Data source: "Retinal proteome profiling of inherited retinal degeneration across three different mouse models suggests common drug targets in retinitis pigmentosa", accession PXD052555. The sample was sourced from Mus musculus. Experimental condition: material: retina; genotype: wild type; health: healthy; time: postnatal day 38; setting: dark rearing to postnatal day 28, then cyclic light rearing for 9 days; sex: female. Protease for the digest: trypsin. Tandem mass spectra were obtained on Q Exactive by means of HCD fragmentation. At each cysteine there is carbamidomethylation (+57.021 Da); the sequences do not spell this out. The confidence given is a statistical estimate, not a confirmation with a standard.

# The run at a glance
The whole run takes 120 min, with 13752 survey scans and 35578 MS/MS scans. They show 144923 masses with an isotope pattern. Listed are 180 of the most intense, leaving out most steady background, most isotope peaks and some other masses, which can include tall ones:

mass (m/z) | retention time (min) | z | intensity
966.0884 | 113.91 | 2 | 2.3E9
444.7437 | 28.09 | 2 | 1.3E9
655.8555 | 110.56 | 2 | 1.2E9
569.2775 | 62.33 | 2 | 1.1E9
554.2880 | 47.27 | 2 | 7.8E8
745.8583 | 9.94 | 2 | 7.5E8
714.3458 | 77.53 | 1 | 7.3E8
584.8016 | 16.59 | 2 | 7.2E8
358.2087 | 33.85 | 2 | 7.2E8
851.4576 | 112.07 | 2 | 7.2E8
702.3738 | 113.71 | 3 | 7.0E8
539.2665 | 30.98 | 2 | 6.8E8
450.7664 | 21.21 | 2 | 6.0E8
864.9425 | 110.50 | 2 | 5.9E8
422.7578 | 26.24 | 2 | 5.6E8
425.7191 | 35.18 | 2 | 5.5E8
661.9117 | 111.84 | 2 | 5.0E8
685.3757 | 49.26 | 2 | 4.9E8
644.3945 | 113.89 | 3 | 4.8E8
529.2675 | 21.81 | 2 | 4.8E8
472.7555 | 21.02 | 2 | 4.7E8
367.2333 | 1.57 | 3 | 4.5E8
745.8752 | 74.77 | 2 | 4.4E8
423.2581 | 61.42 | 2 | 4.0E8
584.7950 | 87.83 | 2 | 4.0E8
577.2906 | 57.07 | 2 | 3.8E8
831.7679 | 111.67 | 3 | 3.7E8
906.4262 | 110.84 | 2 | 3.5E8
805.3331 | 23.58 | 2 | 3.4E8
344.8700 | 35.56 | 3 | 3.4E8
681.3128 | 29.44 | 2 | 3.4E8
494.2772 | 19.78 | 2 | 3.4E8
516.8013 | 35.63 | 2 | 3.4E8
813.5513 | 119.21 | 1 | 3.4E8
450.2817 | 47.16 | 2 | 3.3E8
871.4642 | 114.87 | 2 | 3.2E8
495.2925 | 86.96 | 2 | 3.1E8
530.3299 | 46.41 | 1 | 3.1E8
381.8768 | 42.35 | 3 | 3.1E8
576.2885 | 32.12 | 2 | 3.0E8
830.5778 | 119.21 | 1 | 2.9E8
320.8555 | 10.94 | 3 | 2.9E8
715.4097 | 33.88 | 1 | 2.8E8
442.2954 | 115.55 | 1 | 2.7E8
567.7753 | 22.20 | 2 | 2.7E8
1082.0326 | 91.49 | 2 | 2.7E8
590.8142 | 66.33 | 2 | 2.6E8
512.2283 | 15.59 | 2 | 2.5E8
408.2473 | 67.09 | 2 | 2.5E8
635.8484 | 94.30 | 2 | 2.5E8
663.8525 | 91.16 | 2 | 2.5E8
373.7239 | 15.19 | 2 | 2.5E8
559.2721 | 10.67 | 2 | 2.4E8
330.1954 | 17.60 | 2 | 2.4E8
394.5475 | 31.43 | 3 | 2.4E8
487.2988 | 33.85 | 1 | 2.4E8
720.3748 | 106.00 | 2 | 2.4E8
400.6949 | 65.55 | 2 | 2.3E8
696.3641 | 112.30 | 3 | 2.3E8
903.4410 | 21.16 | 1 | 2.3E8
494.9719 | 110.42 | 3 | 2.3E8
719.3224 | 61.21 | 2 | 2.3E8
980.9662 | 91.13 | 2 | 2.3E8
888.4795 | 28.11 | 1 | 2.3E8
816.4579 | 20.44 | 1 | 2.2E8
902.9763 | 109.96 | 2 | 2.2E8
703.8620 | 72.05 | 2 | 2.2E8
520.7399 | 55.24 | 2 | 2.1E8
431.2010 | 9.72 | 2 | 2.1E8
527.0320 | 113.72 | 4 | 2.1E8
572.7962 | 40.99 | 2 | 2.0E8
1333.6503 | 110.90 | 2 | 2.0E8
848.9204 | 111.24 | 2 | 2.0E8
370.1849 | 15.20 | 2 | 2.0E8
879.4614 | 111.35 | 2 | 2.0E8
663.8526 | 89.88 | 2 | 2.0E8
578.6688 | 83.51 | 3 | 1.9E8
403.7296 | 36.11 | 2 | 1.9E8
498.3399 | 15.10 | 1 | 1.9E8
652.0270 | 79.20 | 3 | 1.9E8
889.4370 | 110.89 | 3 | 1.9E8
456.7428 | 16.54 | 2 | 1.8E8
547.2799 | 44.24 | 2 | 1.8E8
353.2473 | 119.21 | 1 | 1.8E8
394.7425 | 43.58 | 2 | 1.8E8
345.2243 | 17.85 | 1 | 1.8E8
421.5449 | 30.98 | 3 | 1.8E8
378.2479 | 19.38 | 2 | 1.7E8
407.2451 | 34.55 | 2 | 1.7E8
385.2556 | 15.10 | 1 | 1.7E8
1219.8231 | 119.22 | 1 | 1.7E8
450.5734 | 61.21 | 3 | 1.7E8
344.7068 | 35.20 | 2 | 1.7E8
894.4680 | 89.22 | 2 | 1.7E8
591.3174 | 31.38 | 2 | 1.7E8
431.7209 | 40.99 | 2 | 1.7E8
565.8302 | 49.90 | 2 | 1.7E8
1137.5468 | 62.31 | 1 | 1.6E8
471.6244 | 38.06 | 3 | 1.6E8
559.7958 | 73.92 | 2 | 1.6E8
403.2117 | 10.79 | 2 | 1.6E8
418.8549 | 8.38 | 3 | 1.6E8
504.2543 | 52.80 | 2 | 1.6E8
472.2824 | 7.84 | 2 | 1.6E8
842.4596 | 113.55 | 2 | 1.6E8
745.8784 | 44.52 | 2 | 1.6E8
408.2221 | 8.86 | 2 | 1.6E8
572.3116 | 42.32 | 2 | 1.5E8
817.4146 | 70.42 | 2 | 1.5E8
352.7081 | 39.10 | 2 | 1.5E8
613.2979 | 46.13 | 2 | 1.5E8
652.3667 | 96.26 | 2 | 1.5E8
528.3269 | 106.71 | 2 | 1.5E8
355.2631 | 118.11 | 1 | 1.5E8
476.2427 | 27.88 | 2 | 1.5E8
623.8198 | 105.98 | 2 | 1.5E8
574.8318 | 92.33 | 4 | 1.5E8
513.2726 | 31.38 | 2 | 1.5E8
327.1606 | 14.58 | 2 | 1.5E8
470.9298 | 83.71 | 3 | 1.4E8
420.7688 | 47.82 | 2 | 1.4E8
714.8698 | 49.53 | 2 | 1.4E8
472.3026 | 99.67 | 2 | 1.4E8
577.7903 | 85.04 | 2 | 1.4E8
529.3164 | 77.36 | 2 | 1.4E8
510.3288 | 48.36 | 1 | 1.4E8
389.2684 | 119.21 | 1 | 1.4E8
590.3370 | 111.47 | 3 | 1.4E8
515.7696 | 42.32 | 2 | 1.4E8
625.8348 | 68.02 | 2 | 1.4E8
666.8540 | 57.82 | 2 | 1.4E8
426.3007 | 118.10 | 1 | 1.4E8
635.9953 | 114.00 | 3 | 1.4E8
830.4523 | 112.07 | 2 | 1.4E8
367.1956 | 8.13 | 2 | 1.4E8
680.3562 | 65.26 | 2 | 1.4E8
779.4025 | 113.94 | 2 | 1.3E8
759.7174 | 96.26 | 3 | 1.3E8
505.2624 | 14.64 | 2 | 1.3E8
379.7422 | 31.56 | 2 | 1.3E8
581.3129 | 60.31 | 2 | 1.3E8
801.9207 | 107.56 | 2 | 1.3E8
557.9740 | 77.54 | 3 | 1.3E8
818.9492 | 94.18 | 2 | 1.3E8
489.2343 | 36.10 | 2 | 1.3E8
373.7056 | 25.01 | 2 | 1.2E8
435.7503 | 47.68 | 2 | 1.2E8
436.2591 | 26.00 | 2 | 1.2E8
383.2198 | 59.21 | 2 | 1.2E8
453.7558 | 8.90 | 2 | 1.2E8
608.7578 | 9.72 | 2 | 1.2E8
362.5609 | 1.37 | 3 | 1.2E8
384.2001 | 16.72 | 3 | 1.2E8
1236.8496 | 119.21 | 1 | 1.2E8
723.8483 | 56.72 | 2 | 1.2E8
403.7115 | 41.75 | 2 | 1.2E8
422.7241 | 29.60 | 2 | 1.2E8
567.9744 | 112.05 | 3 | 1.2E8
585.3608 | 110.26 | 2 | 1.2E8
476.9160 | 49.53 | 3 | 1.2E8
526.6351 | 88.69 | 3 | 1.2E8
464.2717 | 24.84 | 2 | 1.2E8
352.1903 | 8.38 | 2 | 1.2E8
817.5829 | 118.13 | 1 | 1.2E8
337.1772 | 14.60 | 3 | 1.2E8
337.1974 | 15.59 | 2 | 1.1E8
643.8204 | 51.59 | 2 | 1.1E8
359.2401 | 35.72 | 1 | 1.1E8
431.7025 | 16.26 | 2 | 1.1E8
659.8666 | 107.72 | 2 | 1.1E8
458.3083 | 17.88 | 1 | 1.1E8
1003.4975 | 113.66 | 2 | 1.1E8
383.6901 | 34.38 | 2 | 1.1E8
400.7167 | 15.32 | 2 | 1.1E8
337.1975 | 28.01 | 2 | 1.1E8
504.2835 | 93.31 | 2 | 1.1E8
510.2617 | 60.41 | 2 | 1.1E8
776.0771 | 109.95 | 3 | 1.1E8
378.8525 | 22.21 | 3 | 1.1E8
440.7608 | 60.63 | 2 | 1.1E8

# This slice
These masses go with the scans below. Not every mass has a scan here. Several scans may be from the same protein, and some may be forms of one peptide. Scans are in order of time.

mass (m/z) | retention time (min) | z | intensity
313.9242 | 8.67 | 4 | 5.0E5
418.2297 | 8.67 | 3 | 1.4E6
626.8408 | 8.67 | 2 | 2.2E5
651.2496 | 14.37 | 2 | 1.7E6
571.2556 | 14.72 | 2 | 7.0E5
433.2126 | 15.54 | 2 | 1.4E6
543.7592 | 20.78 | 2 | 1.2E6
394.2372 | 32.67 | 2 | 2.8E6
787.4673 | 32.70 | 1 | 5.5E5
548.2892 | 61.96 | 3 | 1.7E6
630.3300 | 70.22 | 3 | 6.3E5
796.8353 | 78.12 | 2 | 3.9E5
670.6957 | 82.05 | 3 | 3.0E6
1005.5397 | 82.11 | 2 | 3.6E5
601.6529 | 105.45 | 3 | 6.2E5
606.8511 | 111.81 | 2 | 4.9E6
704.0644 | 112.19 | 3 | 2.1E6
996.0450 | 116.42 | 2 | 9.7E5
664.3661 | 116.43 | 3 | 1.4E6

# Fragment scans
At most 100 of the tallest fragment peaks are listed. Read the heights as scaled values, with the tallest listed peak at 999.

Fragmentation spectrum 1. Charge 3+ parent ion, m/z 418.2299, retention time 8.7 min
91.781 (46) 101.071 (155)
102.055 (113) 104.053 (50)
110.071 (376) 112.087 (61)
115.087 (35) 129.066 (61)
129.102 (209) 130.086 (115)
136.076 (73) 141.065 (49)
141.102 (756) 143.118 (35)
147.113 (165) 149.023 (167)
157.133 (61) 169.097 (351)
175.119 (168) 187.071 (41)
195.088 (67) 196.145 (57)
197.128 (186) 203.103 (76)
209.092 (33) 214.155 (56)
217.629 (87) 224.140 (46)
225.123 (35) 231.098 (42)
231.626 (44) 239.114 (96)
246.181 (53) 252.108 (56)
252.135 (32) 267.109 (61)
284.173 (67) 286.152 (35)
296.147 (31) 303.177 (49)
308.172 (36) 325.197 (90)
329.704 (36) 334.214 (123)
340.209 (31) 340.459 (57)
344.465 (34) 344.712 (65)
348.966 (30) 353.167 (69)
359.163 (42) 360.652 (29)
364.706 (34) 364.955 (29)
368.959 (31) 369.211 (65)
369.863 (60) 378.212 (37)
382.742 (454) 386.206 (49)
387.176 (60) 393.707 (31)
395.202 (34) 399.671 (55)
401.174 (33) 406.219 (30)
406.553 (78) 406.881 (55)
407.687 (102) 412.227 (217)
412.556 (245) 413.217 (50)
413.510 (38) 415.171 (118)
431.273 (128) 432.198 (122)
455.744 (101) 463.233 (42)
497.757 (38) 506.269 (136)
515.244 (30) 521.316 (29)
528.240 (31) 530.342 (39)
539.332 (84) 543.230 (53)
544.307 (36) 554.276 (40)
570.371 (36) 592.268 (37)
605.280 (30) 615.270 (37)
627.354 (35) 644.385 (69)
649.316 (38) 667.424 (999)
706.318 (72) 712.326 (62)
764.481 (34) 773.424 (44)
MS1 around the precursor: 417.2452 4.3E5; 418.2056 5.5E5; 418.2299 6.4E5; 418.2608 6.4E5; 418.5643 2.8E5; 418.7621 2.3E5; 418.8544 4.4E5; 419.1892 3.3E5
Top candidate: QLTHENVQRK
Match probability: 0.99
From: Splicing factor 3A subunit 3 (Sf3a3, Q9D554)
Explained peaks:
  101.071 a1+
  102.055 imm. E
  110.071 imm. H
  112.087 imm. R-NH3
  129.102 y1-H2O+
  130.086 y1-NH3+
  147.113 y1+
  214.155 a2+
  224.140 b2-H2O+
  225.123 b2-NH3+
  231.626 b4-H2O++
  296.147 b5-H2O++
  353.167 b6-H2O++
  378.212 y6-H2O++
  412.227 precursor-H2O+++
  412.556 precursor-NH3+++
  431.273 y3+
  455.744 y7++
  463.233 b4-NH3+
  497.757 y8-NH3++
  506.269 y8++
  530.342 y4+
  592.268 b5-NH3+
  627.354 y5-NH3+
  644.385 y5+
  706.318 b6-NH3+
  773.424 y6+
Further peaks fit a co-eluting peptide: HGGYQPSDEHK, charge 3, m/z 418.85; its peaks: b2+ 195.088, b3+ 252.108, y2+ 284.173, y3+ 413.217, b4+ 415.171, y4+ 528.240, b5+ 543.230, y5+ 615.270, y6+ 712.326

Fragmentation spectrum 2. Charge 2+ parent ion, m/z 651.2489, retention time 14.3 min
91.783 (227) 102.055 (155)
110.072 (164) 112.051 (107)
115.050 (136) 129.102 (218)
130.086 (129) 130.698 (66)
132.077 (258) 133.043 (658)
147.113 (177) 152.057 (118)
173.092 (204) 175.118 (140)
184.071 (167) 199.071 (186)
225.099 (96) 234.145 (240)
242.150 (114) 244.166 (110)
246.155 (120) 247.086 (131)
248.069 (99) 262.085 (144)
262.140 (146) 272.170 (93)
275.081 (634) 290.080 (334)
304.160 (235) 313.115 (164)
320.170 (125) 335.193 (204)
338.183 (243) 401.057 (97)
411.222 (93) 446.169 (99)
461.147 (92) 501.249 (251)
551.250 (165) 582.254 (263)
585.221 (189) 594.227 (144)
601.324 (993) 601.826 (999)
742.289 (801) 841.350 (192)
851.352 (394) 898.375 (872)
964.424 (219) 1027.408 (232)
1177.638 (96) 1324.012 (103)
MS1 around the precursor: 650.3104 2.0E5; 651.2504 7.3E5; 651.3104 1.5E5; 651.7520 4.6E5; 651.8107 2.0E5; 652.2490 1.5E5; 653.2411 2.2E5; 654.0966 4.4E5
Top candidate: GGCEGVCSCTSK
Match probability: 0.99
From: Retinal-specific phospholipid-transporting ATPase ABCA4 (Abca4, O35600)
Explained peaks:
  102.055 imm. E
  115.050 b2+
  129.102 y1-H2O+
  130.086 y1-NH3+
  133.043 imm. C(cam)
  147.113 y1+
  234.145 y2+
  247.086 a3+
  275.081 b3+
  335.193 y3+
  446.169 int CEGV
  461.147 b5+
  582.254 y5+
  585.221 y10-H2O++
  594.227 y10++
  742.289 y6+
  841.350 y7+
  898.375 y8+
  1027.408 y9+

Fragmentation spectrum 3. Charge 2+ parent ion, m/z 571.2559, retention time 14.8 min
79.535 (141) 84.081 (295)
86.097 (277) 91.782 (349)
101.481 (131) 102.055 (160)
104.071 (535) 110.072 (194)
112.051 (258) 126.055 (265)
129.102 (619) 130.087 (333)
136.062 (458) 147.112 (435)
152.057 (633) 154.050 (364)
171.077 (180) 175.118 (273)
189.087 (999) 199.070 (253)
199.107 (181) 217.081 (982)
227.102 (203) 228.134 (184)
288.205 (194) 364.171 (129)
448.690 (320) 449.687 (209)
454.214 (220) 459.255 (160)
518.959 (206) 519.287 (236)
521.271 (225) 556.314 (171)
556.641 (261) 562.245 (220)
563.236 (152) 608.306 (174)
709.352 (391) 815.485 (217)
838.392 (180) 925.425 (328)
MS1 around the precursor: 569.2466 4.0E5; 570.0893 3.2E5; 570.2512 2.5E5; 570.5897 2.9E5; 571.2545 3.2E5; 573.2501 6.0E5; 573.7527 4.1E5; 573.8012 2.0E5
Top candidate: SESETSTMAAK
Match probability: 0.99
From: Arkadia (RNF111) N-terminal like PKA signaling regulator 2N (Ark2n, Q0VAW6)
Explained peaks:
  84.081 imm. K-NH3
  102.055 imm. E
  129.102 y1-H2O+
  130.087 y1-NH3+
  147.112 y1+
  189.087 a2+
  199.070 b2-H2O+
  217.081 b2+
  454.214 y9-H2O++
  521.271 y5+
  562.245 precursor-H2O++
  608.306 y6+
  709.352 y7+
  838.392 y8+
  925.425 y9+

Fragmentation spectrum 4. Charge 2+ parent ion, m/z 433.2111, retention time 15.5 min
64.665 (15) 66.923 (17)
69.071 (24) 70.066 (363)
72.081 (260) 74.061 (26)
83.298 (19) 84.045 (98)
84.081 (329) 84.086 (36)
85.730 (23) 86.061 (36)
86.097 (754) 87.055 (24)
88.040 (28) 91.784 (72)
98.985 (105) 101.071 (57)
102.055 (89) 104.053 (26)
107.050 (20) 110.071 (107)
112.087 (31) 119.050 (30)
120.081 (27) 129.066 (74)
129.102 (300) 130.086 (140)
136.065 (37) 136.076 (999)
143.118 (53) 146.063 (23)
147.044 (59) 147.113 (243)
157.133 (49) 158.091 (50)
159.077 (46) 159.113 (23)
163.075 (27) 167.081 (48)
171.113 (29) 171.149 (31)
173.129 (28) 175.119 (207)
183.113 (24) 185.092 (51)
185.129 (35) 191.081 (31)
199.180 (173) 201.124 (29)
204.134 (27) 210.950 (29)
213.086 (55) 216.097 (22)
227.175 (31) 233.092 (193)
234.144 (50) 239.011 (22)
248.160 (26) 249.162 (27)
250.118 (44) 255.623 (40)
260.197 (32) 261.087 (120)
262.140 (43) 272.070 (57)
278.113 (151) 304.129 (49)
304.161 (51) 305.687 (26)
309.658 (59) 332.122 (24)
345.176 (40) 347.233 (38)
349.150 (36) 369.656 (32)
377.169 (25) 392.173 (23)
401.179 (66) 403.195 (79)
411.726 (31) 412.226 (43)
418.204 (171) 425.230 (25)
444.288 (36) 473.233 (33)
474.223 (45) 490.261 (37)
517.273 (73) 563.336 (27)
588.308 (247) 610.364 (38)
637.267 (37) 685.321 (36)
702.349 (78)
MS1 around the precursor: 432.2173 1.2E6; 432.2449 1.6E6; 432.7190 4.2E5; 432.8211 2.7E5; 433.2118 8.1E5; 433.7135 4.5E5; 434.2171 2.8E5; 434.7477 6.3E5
Top candidate: YNAVNER
Match probability: 0.99
From: Rootletin (Crocc, Q8CJ40)
Explained peaks:
  72.081 imm. V
  84.045 imm. E-H2O
  87.055 imm. N
  102.055 imm. E
  112.087 imm. R-NH3
  136.076 imm. Y
  158.091 y1-NH3+
  175.119 y1+
  250.118 a2+
  261.087 b2-NH3+
  278.113 b2+
  304.161 y2+
  332.122 b3-NH3+
  349.150 b3+
  401.179 y3-NH3+
  418.204 y3+
  517.273 y4+
  588.308 y5+
  685.321 y6-NH3+
  702.349 y6+

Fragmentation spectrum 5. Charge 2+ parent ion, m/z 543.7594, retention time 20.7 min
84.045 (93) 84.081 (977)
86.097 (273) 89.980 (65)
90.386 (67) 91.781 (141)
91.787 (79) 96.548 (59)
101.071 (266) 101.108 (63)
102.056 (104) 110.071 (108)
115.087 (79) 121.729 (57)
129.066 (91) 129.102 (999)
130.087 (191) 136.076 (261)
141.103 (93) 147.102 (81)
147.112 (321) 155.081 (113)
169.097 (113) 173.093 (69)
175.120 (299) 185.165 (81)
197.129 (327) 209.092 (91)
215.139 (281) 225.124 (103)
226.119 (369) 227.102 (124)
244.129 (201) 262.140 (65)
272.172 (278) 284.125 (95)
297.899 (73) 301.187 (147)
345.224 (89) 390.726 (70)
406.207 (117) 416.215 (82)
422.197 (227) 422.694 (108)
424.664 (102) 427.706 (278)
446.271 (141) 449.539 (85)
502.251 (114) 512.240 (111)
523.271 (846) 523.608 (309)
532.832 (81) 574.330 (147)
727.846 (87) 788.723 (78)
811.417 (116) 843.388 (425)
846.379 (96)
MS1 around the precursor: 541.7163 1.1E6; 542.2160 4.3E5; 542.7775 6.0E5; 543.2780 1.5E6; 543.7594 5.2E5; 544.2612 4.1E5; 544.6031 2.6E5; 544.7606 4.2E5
Top candidate: KDPAYSYDK
Match probability: 0.99
From: Retinal-specific phospholipid-transporting ATPase ABCA4 (Abca4, O35600)
Explained peaks:
  84.081 imm. K-NH3
  101.108 a1+
  129.102 y1-H2O+
  130.087 y1-NH3+
  136.076 imm. Y
  147.112 y1+
  226.119 b2-H2O+
  227.102 b2-NH3+
  244.129 b2+
  262.140 y2+
  284.125 int DPA
  422.197 y7++
  512.240 y4+
  843.388 y7+

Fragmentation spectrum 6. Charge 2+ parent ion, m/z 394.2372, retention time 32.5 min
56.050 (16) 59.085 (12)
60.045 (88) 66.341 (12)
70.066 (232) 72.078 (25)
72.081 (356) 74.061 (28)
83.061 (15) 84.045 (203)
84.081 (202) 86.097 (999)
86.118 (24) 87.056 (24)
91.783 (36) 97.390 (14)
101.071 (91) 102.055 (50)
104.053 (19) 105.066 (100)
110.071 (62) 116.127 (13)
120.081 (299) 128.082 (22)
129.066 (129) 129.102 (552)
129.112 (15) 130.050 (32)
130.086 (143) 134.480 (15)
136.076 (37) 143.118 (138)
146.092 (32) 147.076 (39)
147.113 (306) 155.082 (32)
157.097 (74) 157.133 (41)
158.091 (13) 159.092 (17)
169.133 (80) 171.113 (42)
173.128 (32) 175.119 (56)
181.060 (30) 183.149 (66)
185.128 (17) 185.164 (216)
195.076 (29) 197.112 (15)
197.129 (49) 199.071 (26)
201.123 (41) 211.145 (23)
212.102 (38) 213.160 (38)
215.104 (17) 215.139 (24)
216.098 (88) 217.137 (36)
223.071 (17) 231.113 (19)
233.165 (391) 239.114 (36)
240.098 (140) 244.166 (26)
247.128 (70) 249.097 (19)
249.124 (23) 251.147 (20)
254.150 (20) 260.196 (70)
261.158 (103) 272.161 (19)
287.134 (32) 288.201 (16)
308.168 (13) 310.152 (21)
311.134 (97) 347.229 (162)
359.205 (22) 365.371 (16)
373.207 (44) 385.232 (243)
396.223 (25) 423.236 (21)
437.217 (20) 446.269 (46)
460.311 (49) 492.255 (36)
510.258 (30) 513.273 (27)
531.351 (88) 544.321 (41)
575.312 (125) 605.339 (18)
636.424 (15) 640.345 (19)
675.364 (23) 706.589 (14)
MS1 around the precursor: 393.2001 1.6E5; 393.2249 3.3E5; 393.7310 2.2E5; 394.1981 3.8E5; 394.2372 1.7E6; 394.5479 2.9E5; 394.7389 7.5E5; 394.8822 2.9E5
Top candidate: QQALSLK
Match probability: 0.98
From: Rootletin (Crocc, Q8CJ40) (or a close relative)
Explained peaks:
  60.045 imm. S
  84.045 imm. Q-NH3
  84.081 imm. K-NH3
  86.097 imm. L/I
  101.071 a1+
  129.102 y1-H2O+
  130.086 y1-NH3+
  147.113 y1+
  239.114 b2-H2O+
  240.098 b2-NH3+
  254.150 int ALS-H2O
  260.196 y2+
  272.161 int ALS
  310.152 b3-H2O+
  311.134 b3-NH3+
  347.229 y3+
  385.232 precursor-H2O++
  423.236 b4-H2O+
  460.311 y4+
  531.351 y5+

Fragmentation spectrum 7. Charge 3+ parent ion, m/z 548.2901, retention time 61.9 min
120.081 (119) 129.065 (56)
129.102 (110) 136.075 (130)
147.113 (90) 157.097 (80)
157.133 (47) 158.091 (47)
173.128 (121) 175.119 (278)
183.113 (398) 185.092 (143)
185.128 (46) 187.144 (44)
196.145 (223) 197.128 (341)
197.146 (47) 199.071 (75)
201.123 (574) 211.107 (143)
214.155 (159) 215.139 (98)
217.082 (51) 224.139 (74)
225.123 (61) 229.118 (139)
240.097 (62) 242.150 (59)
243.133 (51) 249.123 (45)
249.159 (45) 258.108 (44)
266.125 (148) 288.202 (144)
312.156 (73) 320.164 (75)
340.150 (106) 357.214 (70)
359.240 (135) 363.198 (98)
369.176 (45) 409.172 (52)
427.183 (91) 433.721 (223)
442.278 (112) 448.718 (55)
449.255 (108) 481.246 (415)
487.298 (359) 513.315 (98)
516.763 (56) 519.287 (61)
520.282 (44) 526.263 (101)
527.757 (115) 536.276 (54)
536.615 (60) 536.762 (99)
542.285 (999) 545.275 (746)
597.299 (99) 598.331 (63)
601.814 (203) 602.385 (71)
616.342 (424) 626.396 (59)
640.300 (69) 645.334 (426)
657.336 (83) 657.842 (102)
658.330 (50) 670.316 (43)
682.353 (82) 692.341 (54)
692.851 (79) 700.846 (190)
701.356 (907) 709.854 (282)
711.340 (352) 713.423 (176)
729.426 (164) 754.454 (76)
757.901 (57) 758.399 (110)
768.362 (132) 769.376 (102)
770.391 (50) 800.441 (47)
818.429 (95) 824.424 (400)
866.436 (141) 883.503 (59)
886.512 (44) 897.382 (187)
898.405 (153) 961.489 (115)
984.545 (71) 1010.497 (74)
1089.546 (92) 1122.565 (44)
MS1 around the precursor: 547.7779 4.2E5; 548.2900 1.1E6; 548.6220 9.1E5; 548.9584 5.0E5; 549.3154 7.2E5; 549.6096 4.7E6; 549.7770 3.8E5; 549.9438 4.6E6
Top candidate: QLSGRDQELEQALR
Match probability: 0.99
From: Rootletin (Crocc, Q8CJ40)
Explained peaks:
  158.091 y1-NH3+
  175.119 y1+
  214.155 a2+
  224.139 b2-H2O+
  225.123 b2-NH3+
  242.150 b2+
  288.202 y2+
  312.156 b3-NH3+
  320.164 b6-H2O++
  359.240 y3+
  369.176 b4-NH3+
  448.718 b8-H2O++
  487.298 y4+
  542.285 precursor-H2O+++
  598.331 y5-H2O+
  616.342 y5+
  640.300 b6-NH3+
  657.336 b6+
  657.842 y11++
  692.851 y12-NH3++
  701.356 y12++
  729.426 y6+
  757.901 y13++
  768.362 b7-NH3+
  1010.497 b9-NH3+

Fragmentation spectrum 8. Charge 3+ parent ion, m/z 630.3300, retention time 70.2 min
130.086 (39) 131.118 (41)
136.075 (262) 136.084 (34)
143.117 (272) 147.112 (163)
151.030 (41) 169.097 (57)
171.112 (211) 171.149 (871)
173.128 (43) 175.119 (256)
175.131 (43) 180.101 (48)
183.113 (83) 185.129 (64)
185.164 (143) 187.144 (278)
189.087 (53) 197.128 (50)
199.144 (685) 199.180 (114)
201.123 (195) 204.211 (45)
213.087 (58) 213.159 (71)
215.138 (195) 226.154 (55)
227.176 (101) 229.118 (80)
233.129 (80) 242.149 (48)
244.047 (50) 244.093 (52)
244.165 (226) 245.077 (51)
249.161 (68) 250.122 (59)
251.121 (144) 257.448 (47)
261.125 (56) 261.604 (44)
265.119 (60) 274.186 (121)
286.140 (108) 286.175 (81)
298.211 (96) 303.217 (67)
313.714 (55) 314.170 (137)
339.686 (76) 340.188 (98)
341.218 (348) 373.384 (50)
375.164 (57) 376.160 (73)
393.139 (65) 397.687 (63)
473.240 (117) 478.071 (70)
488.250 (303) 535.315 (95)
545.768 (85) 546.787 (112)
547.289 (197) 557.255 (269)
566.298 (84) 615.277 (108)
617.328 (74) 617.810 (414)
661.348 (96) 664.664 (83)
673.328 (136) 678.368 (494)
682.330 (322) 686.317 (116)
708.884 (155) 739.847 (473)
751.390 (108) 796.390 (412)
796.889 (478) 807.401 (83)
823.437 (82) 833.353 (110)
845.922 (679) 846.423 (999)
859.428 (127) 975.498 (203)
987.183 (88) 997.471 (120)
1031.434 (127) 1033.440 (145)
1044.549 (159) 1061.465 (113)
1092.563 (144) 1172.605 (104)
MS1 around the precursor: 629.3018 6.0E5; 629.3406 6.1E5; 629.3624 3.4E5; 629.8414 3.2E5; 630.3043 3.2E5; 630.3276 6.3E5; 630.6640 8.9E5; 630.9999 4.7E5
Top candidate: VVVLDEPTSGVDPYSRR
Match probability: 0.90
From: Retinal-specific phospholipid-transporting ATPase ABCA4 (Abca4, O35600)
Explained peaks:
  136.075 imm. Y
  171.149 a2+
  175.119 y1+
  199.144 b2+
  286.140 int PTS
  298.211 b3+
  339.686 y5++
  557.255 int PTSGVD
  617.810 y11++
  661.348 y5-NH3+
  673.328 y12-H2O++
  678.368 y5+
  682.330 y12++
  739.847 y13++
  796.390 y14++
  796.889 y14++ M+1
  845.922 y15++
  846.423 y15++ M+1

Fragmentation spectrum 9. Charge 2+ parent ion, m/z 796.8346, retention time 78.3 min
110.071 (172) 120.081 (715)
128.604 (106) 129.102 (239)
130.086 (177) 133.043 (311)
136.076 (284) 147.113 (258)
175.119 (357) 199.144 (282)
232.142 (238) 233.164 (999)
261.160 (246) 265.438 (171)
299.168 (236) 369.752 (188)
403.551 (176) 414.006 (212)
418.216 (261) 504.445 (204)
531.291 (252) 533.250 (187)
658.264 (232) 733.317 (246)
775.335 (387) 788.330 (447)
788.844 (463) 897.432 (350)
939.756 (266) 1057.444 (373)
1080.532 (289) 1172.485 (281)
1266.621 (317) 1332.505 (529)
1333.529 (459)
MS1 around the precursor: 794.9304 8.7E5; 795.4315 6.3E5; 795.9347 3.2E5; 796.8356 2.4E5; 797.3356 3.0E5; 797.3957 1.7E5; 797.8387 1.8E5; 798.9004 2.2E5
Top candidate: FICDCTGTGYWGR
Match probability: 0.99
From: Neurexin-3 (Nrxn3, Q6P9K9)
Explained peaks:
  120.081 imm. F
  133.043 imm. C(cam)
  136.076 imm. Y
  175.119 y1+
  232.142 y2+
  233.164 a2+
  261.160 b2+
  418.216 y3+
  788.330 precursor-NH3++
  897.432 y8+
  1057.444 y9+
  1172.485 y10+
  1332.505 y11+

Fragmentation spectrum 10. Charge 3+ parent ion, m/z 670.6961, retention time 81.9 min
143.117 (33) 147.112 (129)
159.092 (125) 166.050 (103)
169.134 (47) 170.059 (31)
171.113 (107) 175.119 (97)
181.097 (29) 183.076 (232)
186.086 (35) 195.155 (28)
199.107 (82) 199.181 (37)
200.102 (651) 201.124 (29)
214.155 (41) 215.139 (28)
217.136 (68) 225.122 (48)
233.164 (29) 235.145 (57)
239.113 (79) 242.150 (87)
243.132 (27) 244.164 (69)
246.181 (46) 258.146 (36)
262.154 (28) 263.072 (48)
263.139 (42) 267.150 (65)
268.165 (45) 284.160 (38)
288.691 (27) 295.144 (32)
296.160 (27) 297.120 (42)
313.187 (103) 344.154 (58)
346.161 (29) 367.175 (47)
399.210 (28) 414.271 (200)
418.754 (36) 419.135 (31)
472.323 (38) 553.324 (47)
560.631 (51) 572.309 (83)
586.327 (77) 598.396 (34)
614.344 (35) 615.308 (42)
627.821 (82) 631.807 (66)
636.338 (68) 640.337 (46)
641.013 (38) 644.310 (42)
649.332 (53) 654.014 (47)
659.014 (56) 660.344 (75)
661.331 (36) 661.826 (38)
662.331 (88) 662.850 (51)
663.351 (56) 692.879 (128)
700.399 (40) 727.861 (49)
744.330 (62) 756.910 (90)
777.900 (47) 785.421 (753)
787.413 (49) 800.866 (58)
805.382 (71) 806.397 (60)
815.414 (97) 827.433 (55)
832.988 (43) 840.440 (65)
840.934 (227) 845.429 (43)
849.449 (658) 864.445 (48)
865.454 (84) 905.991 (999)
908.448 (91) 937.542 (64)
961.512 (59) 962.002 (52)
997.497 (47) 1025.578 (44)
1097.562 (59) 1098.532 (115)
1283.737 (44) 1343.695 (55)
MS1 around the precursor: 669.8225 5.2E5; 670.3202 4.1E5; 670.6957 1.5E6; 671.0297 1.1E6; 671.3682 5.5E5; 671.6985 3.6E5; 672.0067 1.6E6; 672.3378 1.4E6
Top candidate: AQLQGQLQQEREELLAR
Match probability: 0.99
From: Rootletin (Crocc, Q8CJ40)
Explained peaks:
  175.119 y1+
  183.076 b2-NH3+
  186.086 int QG
  200.102 b2+
  214.155 int QL-CO
  215.139 int EL-CO
  225.122 int EL-H2O
  242.150 int QL
  243.132 int EL
  296.160 b3-NH3+
  313.187 b3+
  472.323 y4+
  572.309 y9++
  627.821 y10-NH3++
  636.338 y10++
  692.879 y11++
  756.910 y12++
  785.421 y13++
  840.440 y14-H2O++
  840.934 y14-NH3++
  849.449 y14++
  905.991 y15++
  961.512 y16-NH3++

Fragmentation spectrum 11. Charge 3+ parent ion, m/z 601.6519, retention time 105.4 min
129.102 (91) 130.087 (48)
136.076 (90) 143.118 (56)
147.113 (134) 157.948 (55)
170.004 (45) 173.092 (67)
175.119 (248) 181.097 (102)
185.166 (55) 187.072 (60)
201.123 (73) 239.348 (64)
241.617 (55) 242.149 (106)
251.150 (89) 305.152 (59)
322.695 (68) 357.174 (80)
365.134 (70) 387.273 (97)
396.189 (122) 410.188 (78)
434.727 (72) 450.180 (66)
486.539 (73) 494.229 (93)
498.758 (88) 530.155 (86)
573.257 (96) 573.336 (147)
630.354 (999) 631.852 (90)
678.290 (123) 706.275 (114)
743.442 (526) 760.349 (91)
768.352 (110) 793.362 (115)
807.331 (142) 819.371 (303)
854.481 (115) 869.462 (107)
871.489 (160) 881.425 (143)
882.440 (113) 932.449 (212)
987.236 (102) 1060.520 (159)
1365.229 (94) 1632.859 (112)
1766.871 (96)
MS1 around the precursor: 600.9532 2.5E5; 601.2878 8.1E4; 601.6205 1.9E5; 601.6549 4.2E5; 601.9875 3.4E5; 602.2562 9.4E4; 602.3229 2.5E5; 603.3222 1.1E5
Top candidate: M[+15.9949]GTERDLLQLGGELVR
Match probability: 0.99
From: Rootletin (Crocc, Q8CJ40)
Explained peaks:
  175.119 y1+
  187.072 int GE
  242.149 int LQ
  387.273 y3+
  410.188 b7++
  573.336 y5+
  630.354 y6+
  678.290 a6+
  706.275 b6+
  743.442 y7+
  819.371 b7+
  854.481 y8-NH3+
  871.489 y8+
  932.449 b8+
  1060.520 b9+

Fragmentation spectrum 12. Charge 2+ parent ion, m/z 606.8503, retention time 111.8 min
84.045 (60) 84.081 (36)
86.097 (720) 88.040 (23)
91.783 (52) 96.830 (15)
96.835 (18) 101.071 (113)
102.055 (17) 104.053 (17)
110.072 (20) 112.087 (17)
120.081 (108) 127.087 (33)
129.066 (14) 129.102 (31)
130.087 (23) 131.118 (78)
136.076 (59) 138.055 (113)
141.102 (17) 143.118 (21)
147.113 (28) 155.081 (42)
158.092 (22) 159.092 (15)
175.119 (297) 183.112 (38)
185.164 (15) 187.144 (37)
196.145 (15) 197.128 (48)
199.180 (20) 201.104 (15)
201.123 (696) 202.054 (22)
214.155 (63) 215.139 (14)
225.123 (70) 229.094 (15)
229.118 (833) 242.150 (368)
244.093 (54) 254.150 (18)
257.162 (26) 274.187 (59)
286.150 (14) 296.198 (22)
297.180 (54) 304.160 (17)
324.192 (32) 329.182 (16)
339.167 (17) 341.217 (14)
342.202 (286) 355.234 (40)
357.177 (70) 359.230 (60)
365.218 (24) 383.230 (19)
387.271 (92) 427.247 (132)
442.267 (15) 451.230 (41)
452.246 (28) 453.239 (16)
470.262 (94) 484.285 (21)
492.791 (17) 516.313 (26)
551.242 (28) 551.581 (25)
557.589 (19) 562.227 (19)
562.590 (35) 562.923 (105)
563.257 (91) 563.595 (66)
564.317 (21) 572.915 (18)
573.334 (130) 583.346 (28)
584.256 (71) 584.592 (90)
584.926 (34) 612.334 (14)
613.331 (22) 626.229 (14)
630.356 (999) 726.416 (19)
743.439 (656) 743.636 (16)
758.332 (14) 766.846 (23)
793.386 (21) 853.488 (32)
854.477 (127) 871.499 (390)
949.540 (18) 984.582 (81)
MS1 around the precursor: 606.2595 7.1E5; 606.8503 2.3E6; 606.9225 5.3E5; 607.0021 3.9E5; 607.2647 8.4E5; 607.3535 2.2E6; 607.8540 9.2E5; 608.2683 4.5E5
Against scan 11, the neutral mass is about 590.25 Da lighter. Shared peaks include that scan's y1+, y3+, y5+, y6+, y7+ and y8+. Shifted by that mass: that scan's b7+ to 229.118 (b2+ here), b8+ to 342.202 (b3+ here), b9+ to 470.262 (b4+ here).
Top candidate: DLLQLGGELVR
Match probability: 0.99
From: Rootletin (Crocc, Q8CJ40)
Explained peaks:
  84.045 imm. E-H2O
  86.097 imm. L/I
  88.040 a1+
  101.071 imm. Q
  102.055 imm. E
  112.087 imm. R-NH3
  158.092 y1-NH3+
  175.119 y1+
  201.123 a2+
  214.155 int LQ-CO
  229.118 b2+
  242.150 int LQ
  244.093 int GGE
  257.162 y2-NH3+
  274.187 y2+
  324.192 b3-H2O+
  342.202 b3+
  355.234 int LLQ
  357.177 int LGGE
  387.271 y3+
  427.247 y8-H2O++
  442.267 a4+
  452.246 b4-H2O+
  453.239 b4-NH3+
  470.262 b4+
  484.285 y9-NH3++
  492.791 y9++
  516.313 y4+
  573.334 y5+
  583.346 b5+
  613.331 y6-NH3+
  630.356 y6+
  726.416 y7-NH3+
  743.439 y7+
  853.488 y8-H2O+
  854.477 y8-NH3+
  871.499 y8+
  984.582 y9+

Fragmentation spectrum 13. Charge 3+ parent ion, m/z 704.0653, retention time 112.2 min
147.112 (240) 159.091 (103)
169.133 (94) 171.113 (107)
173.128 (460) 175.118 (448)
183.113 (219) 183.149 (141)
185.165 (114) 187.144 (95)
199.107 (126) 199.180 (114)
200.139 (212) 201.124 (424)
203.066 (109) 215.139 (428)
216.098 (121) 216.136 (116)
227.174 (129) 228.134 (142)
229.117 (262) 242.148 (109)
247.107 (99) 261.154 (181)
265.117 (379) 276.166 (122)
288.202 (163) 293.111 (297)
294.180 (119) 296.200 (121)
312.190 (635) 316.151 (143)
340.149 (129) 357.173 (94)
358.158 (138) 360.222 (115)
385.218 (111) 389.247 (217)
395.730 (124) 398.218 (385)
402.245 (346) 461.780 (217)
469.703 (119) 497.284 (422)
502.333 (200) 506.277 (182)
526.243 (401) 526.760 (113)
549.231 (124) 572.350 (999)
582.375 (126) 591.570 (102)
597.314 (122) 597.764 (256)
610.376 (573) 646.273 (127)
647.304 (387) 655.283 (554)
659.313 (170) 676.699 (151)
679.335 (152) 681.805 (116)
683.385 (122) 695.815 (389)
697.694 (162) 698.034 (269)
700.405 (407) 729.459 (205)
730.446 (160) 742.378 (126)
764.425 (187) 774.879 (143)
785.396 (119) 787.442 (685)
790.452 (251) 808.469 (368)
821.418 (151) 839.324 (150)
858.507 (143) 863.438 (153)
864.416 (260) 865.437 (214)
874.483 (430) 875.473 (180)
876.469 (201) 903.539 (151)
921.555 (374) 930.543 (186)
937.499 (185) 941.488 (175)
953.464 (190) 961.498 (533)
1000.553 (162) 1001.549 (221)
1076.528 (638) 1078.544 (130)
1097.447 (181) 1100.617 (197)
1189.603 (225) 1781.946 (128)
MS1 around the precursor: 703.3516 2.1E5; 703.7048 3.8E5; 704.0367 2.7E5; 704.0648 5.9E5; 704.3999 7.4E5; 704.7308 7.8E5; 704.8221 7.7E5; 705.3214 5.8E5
Top candidate: LFHVLPTLLDSSSQGINLR
Match probability: 0.90
From: Retinal-specific phospholipid-transporting ATPase ABCA4 (Abca4, O35600)
Explained peaks:
  175.118 y1+
  288.202 y2+
  294.180 int LPT-H2O
  312.190 int LPT
  316.151 int LDS
  385.218 y3-NH3+
  395.730 b7-H2O++
  398.218 b3+
  402.245 y3+
  497.284 b4+
  572.350 y5+
  582.375 a5+
  610.376 b5+
  683.385 y6-NH3+
  700.405 y6+
  742.378 y14-NH3++
  787.442 y7+
  790.452 b7-H2O+
  808.469 b7+
  874.483 y8+
  903.539 b8-H2O+
  921.555 b8+
  961.498 y9+
  1076.528 y10+
  1189.603 y11+

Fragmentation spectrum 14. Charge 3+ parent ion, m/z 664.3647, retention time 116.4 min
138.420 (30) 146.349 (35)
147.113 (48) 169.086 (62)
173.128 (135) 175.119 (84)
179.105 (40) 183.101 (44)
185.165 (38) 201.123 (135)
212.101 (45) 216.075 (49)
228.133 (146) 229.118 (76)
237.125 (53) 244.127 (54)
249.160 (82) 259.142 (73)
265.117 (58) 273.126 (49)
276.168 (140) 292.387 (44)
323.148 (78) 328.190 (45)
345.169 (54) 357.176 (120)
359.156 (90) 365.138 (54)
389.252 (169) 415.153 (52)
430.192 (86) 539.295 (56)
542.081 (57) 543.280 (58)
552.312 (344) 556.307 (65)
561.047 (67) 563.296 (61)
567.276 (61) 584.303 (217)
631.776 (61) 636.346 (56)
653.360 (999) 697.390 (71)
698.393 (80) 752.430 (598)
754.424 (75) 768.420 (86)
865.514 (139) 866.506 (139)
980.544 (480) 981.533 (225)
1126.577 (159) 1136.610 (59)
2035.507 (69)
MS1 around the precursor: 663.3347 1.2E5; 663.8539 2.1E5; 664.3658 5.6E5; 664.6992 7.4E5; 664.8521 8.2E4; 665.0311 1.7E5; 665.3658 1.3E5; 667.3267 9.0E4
Top candidate: VQENLLASGVDLVTYITR
Match probability: 0.99
From: V-type proton ATPase subunit C 1 (Atp6v1c1, Q9Z1G3)
Explained peaks:
  173.128 int VT-CO
  175.119 y1+
  201.123 int VT
  228.133 b2+
  229.118 int DL
  237.125 int TY-CO
  244.127 int SGV
  259.142 y2-NH3+
  265.117 int TY
  276.168 y2+
  357.176 b3+
  359.156 int SGVD
  389.252 y3+
  552.312 y4+
  556.307 a5+
  567.276 b5-NH3+
  584.303 b5+
  636.346 y5-NH3+
  653.360 y5+
  697.390 b6+
  752.430 y6+
  768.420 b7+
  865.514 y7+
  980.544 y8+
  1126.577 b11+

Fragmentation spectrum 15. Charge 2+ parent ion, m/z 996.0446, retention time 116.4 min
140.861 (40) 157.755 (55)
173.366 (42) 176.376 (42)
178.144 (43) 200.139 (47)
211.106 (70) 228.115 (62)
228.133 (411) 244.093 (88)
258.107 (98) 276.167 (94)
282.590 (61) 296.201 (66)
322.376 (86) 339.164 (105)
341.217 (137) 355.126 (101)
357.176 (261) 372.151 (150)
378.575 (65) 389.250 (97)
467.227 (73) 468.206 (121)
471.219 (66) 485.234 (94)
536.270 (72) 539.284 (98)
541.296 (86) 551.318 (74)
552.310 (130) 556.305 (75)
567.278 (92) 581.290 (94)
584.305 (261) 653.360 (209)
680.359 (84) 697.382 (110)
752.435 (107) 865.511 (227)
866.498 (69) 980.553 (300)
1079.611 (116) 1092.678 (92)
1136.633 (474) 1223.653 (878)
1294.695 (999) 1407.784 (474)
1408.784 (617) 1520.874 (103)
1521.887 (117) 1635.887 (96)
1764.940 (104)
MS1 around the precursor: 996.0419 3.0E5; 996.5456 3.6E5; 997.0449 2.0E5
Same neutral mass as scan 14, at another charge and at about the same time. Recurring here: scan 14's b6+, y2+, y3+, y4+, y5+, y6+, y7+ and y8+.
Top candidate: VQENLLASGVDLVTYITR
Match probability: 0.99
From: V-type proton ATPase subunit C 1 (Atp6v1c1, Q9Z1G3)
Explained peaks:
  200.139 a2+
  211.106 b2-NH3+
  228.133 b2+
  244.093 int EN
  258.107 int QE
  276.167 y2+
  339.164 b3-H2O+
  341.217 int NLL
  357.176 b3+
  372.151 int QEN
  389.250 y3+
  471.219 b4+
  485.234 int QENL
  552.310 y4+
  556.305 a5+
  567.278 b5-NH3+
  584.305 b5+
  653.360 y5+
  680.359 b6-NH3+
  697.382 b6+
  752.435 y6+
  865.511 y7+
  980.553 y8+
  1079.611 y9+
  1136.633 y10+
  1223.653 y11+
  1294.695 y12+
  1407.784 y13+
  1408.784 y13+ M+1
  1520.874 y14+
  1521.887 y14+ M+1

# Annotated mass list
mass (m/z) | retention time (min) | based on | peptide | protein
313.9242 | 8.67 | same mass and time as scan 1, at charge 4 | QLTHENVQRK | Sf3a3
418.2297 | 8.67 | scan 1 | QLTHENVQRK | Sf3a3
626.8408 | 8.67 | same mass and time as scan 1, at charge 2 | QLTHENVQRK | Sf3a3
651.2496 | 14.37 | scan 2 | GGCEGVCSCTSK | Abca4
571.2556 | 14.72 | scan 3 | SESETSTMAAK | Ark2n
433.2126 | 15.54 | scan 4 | YNAVNER | Crocc
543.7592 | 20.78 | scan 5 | KDPAYSYDK | Abca4
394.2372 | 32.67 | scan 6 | QQALSLK | Crocc (or a close relative)
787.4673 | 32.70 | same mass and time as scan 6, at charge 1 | QQALSLK | Crocc (or a close relative)
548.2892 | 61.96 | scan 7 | QLSGRDQELEQALR | Crocc
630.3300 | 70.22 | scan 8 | VVVLDEPTSGVDPYSRR | Abca4
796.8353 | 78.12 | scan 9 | FICDCTGTGYWGR | Nrxn3
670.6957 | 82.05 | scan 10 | AQLQGQLQQEREELLAR | Crocc
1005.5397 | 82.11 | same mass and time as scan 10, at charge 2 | AQLQGQLQQEREELLAR | Crocc
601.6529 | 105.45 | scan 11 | M[+15.9949]GTERDLLQLGGELVR | Crocc
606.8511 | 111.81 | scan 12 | DLLQLGGELVR | Crocc
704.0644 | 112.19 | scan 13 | LFHVLPTLLDSSSQGINLR | Abca4
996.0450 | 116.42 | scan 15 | VQENLLASGVDLVTYITR | Atp6v1c1
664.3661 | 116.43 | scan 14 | VQENLLASGVDLVTYITR | Atp6v1c1

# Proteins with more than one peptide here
- Scans 2, 5, 8 and 13: 4 peptides of Retinal-specific phospholipid-transporting ATPase ABCA4 (Abca4, O35600). These scans cover residues 253-271, 356-364, 1082-1098 and 1171-1182 of its 2310 residues.
- Scans 4, 6, 7, 10, 11 and 12: 6 peptides of Rootletin (Crocc, Q8CJ40). These scans cover residues 113-119, 317-332, 843-856, 1015-1031 and 1062-1068 of its 2009 residues. 1 of the peptides could also come from a close relative.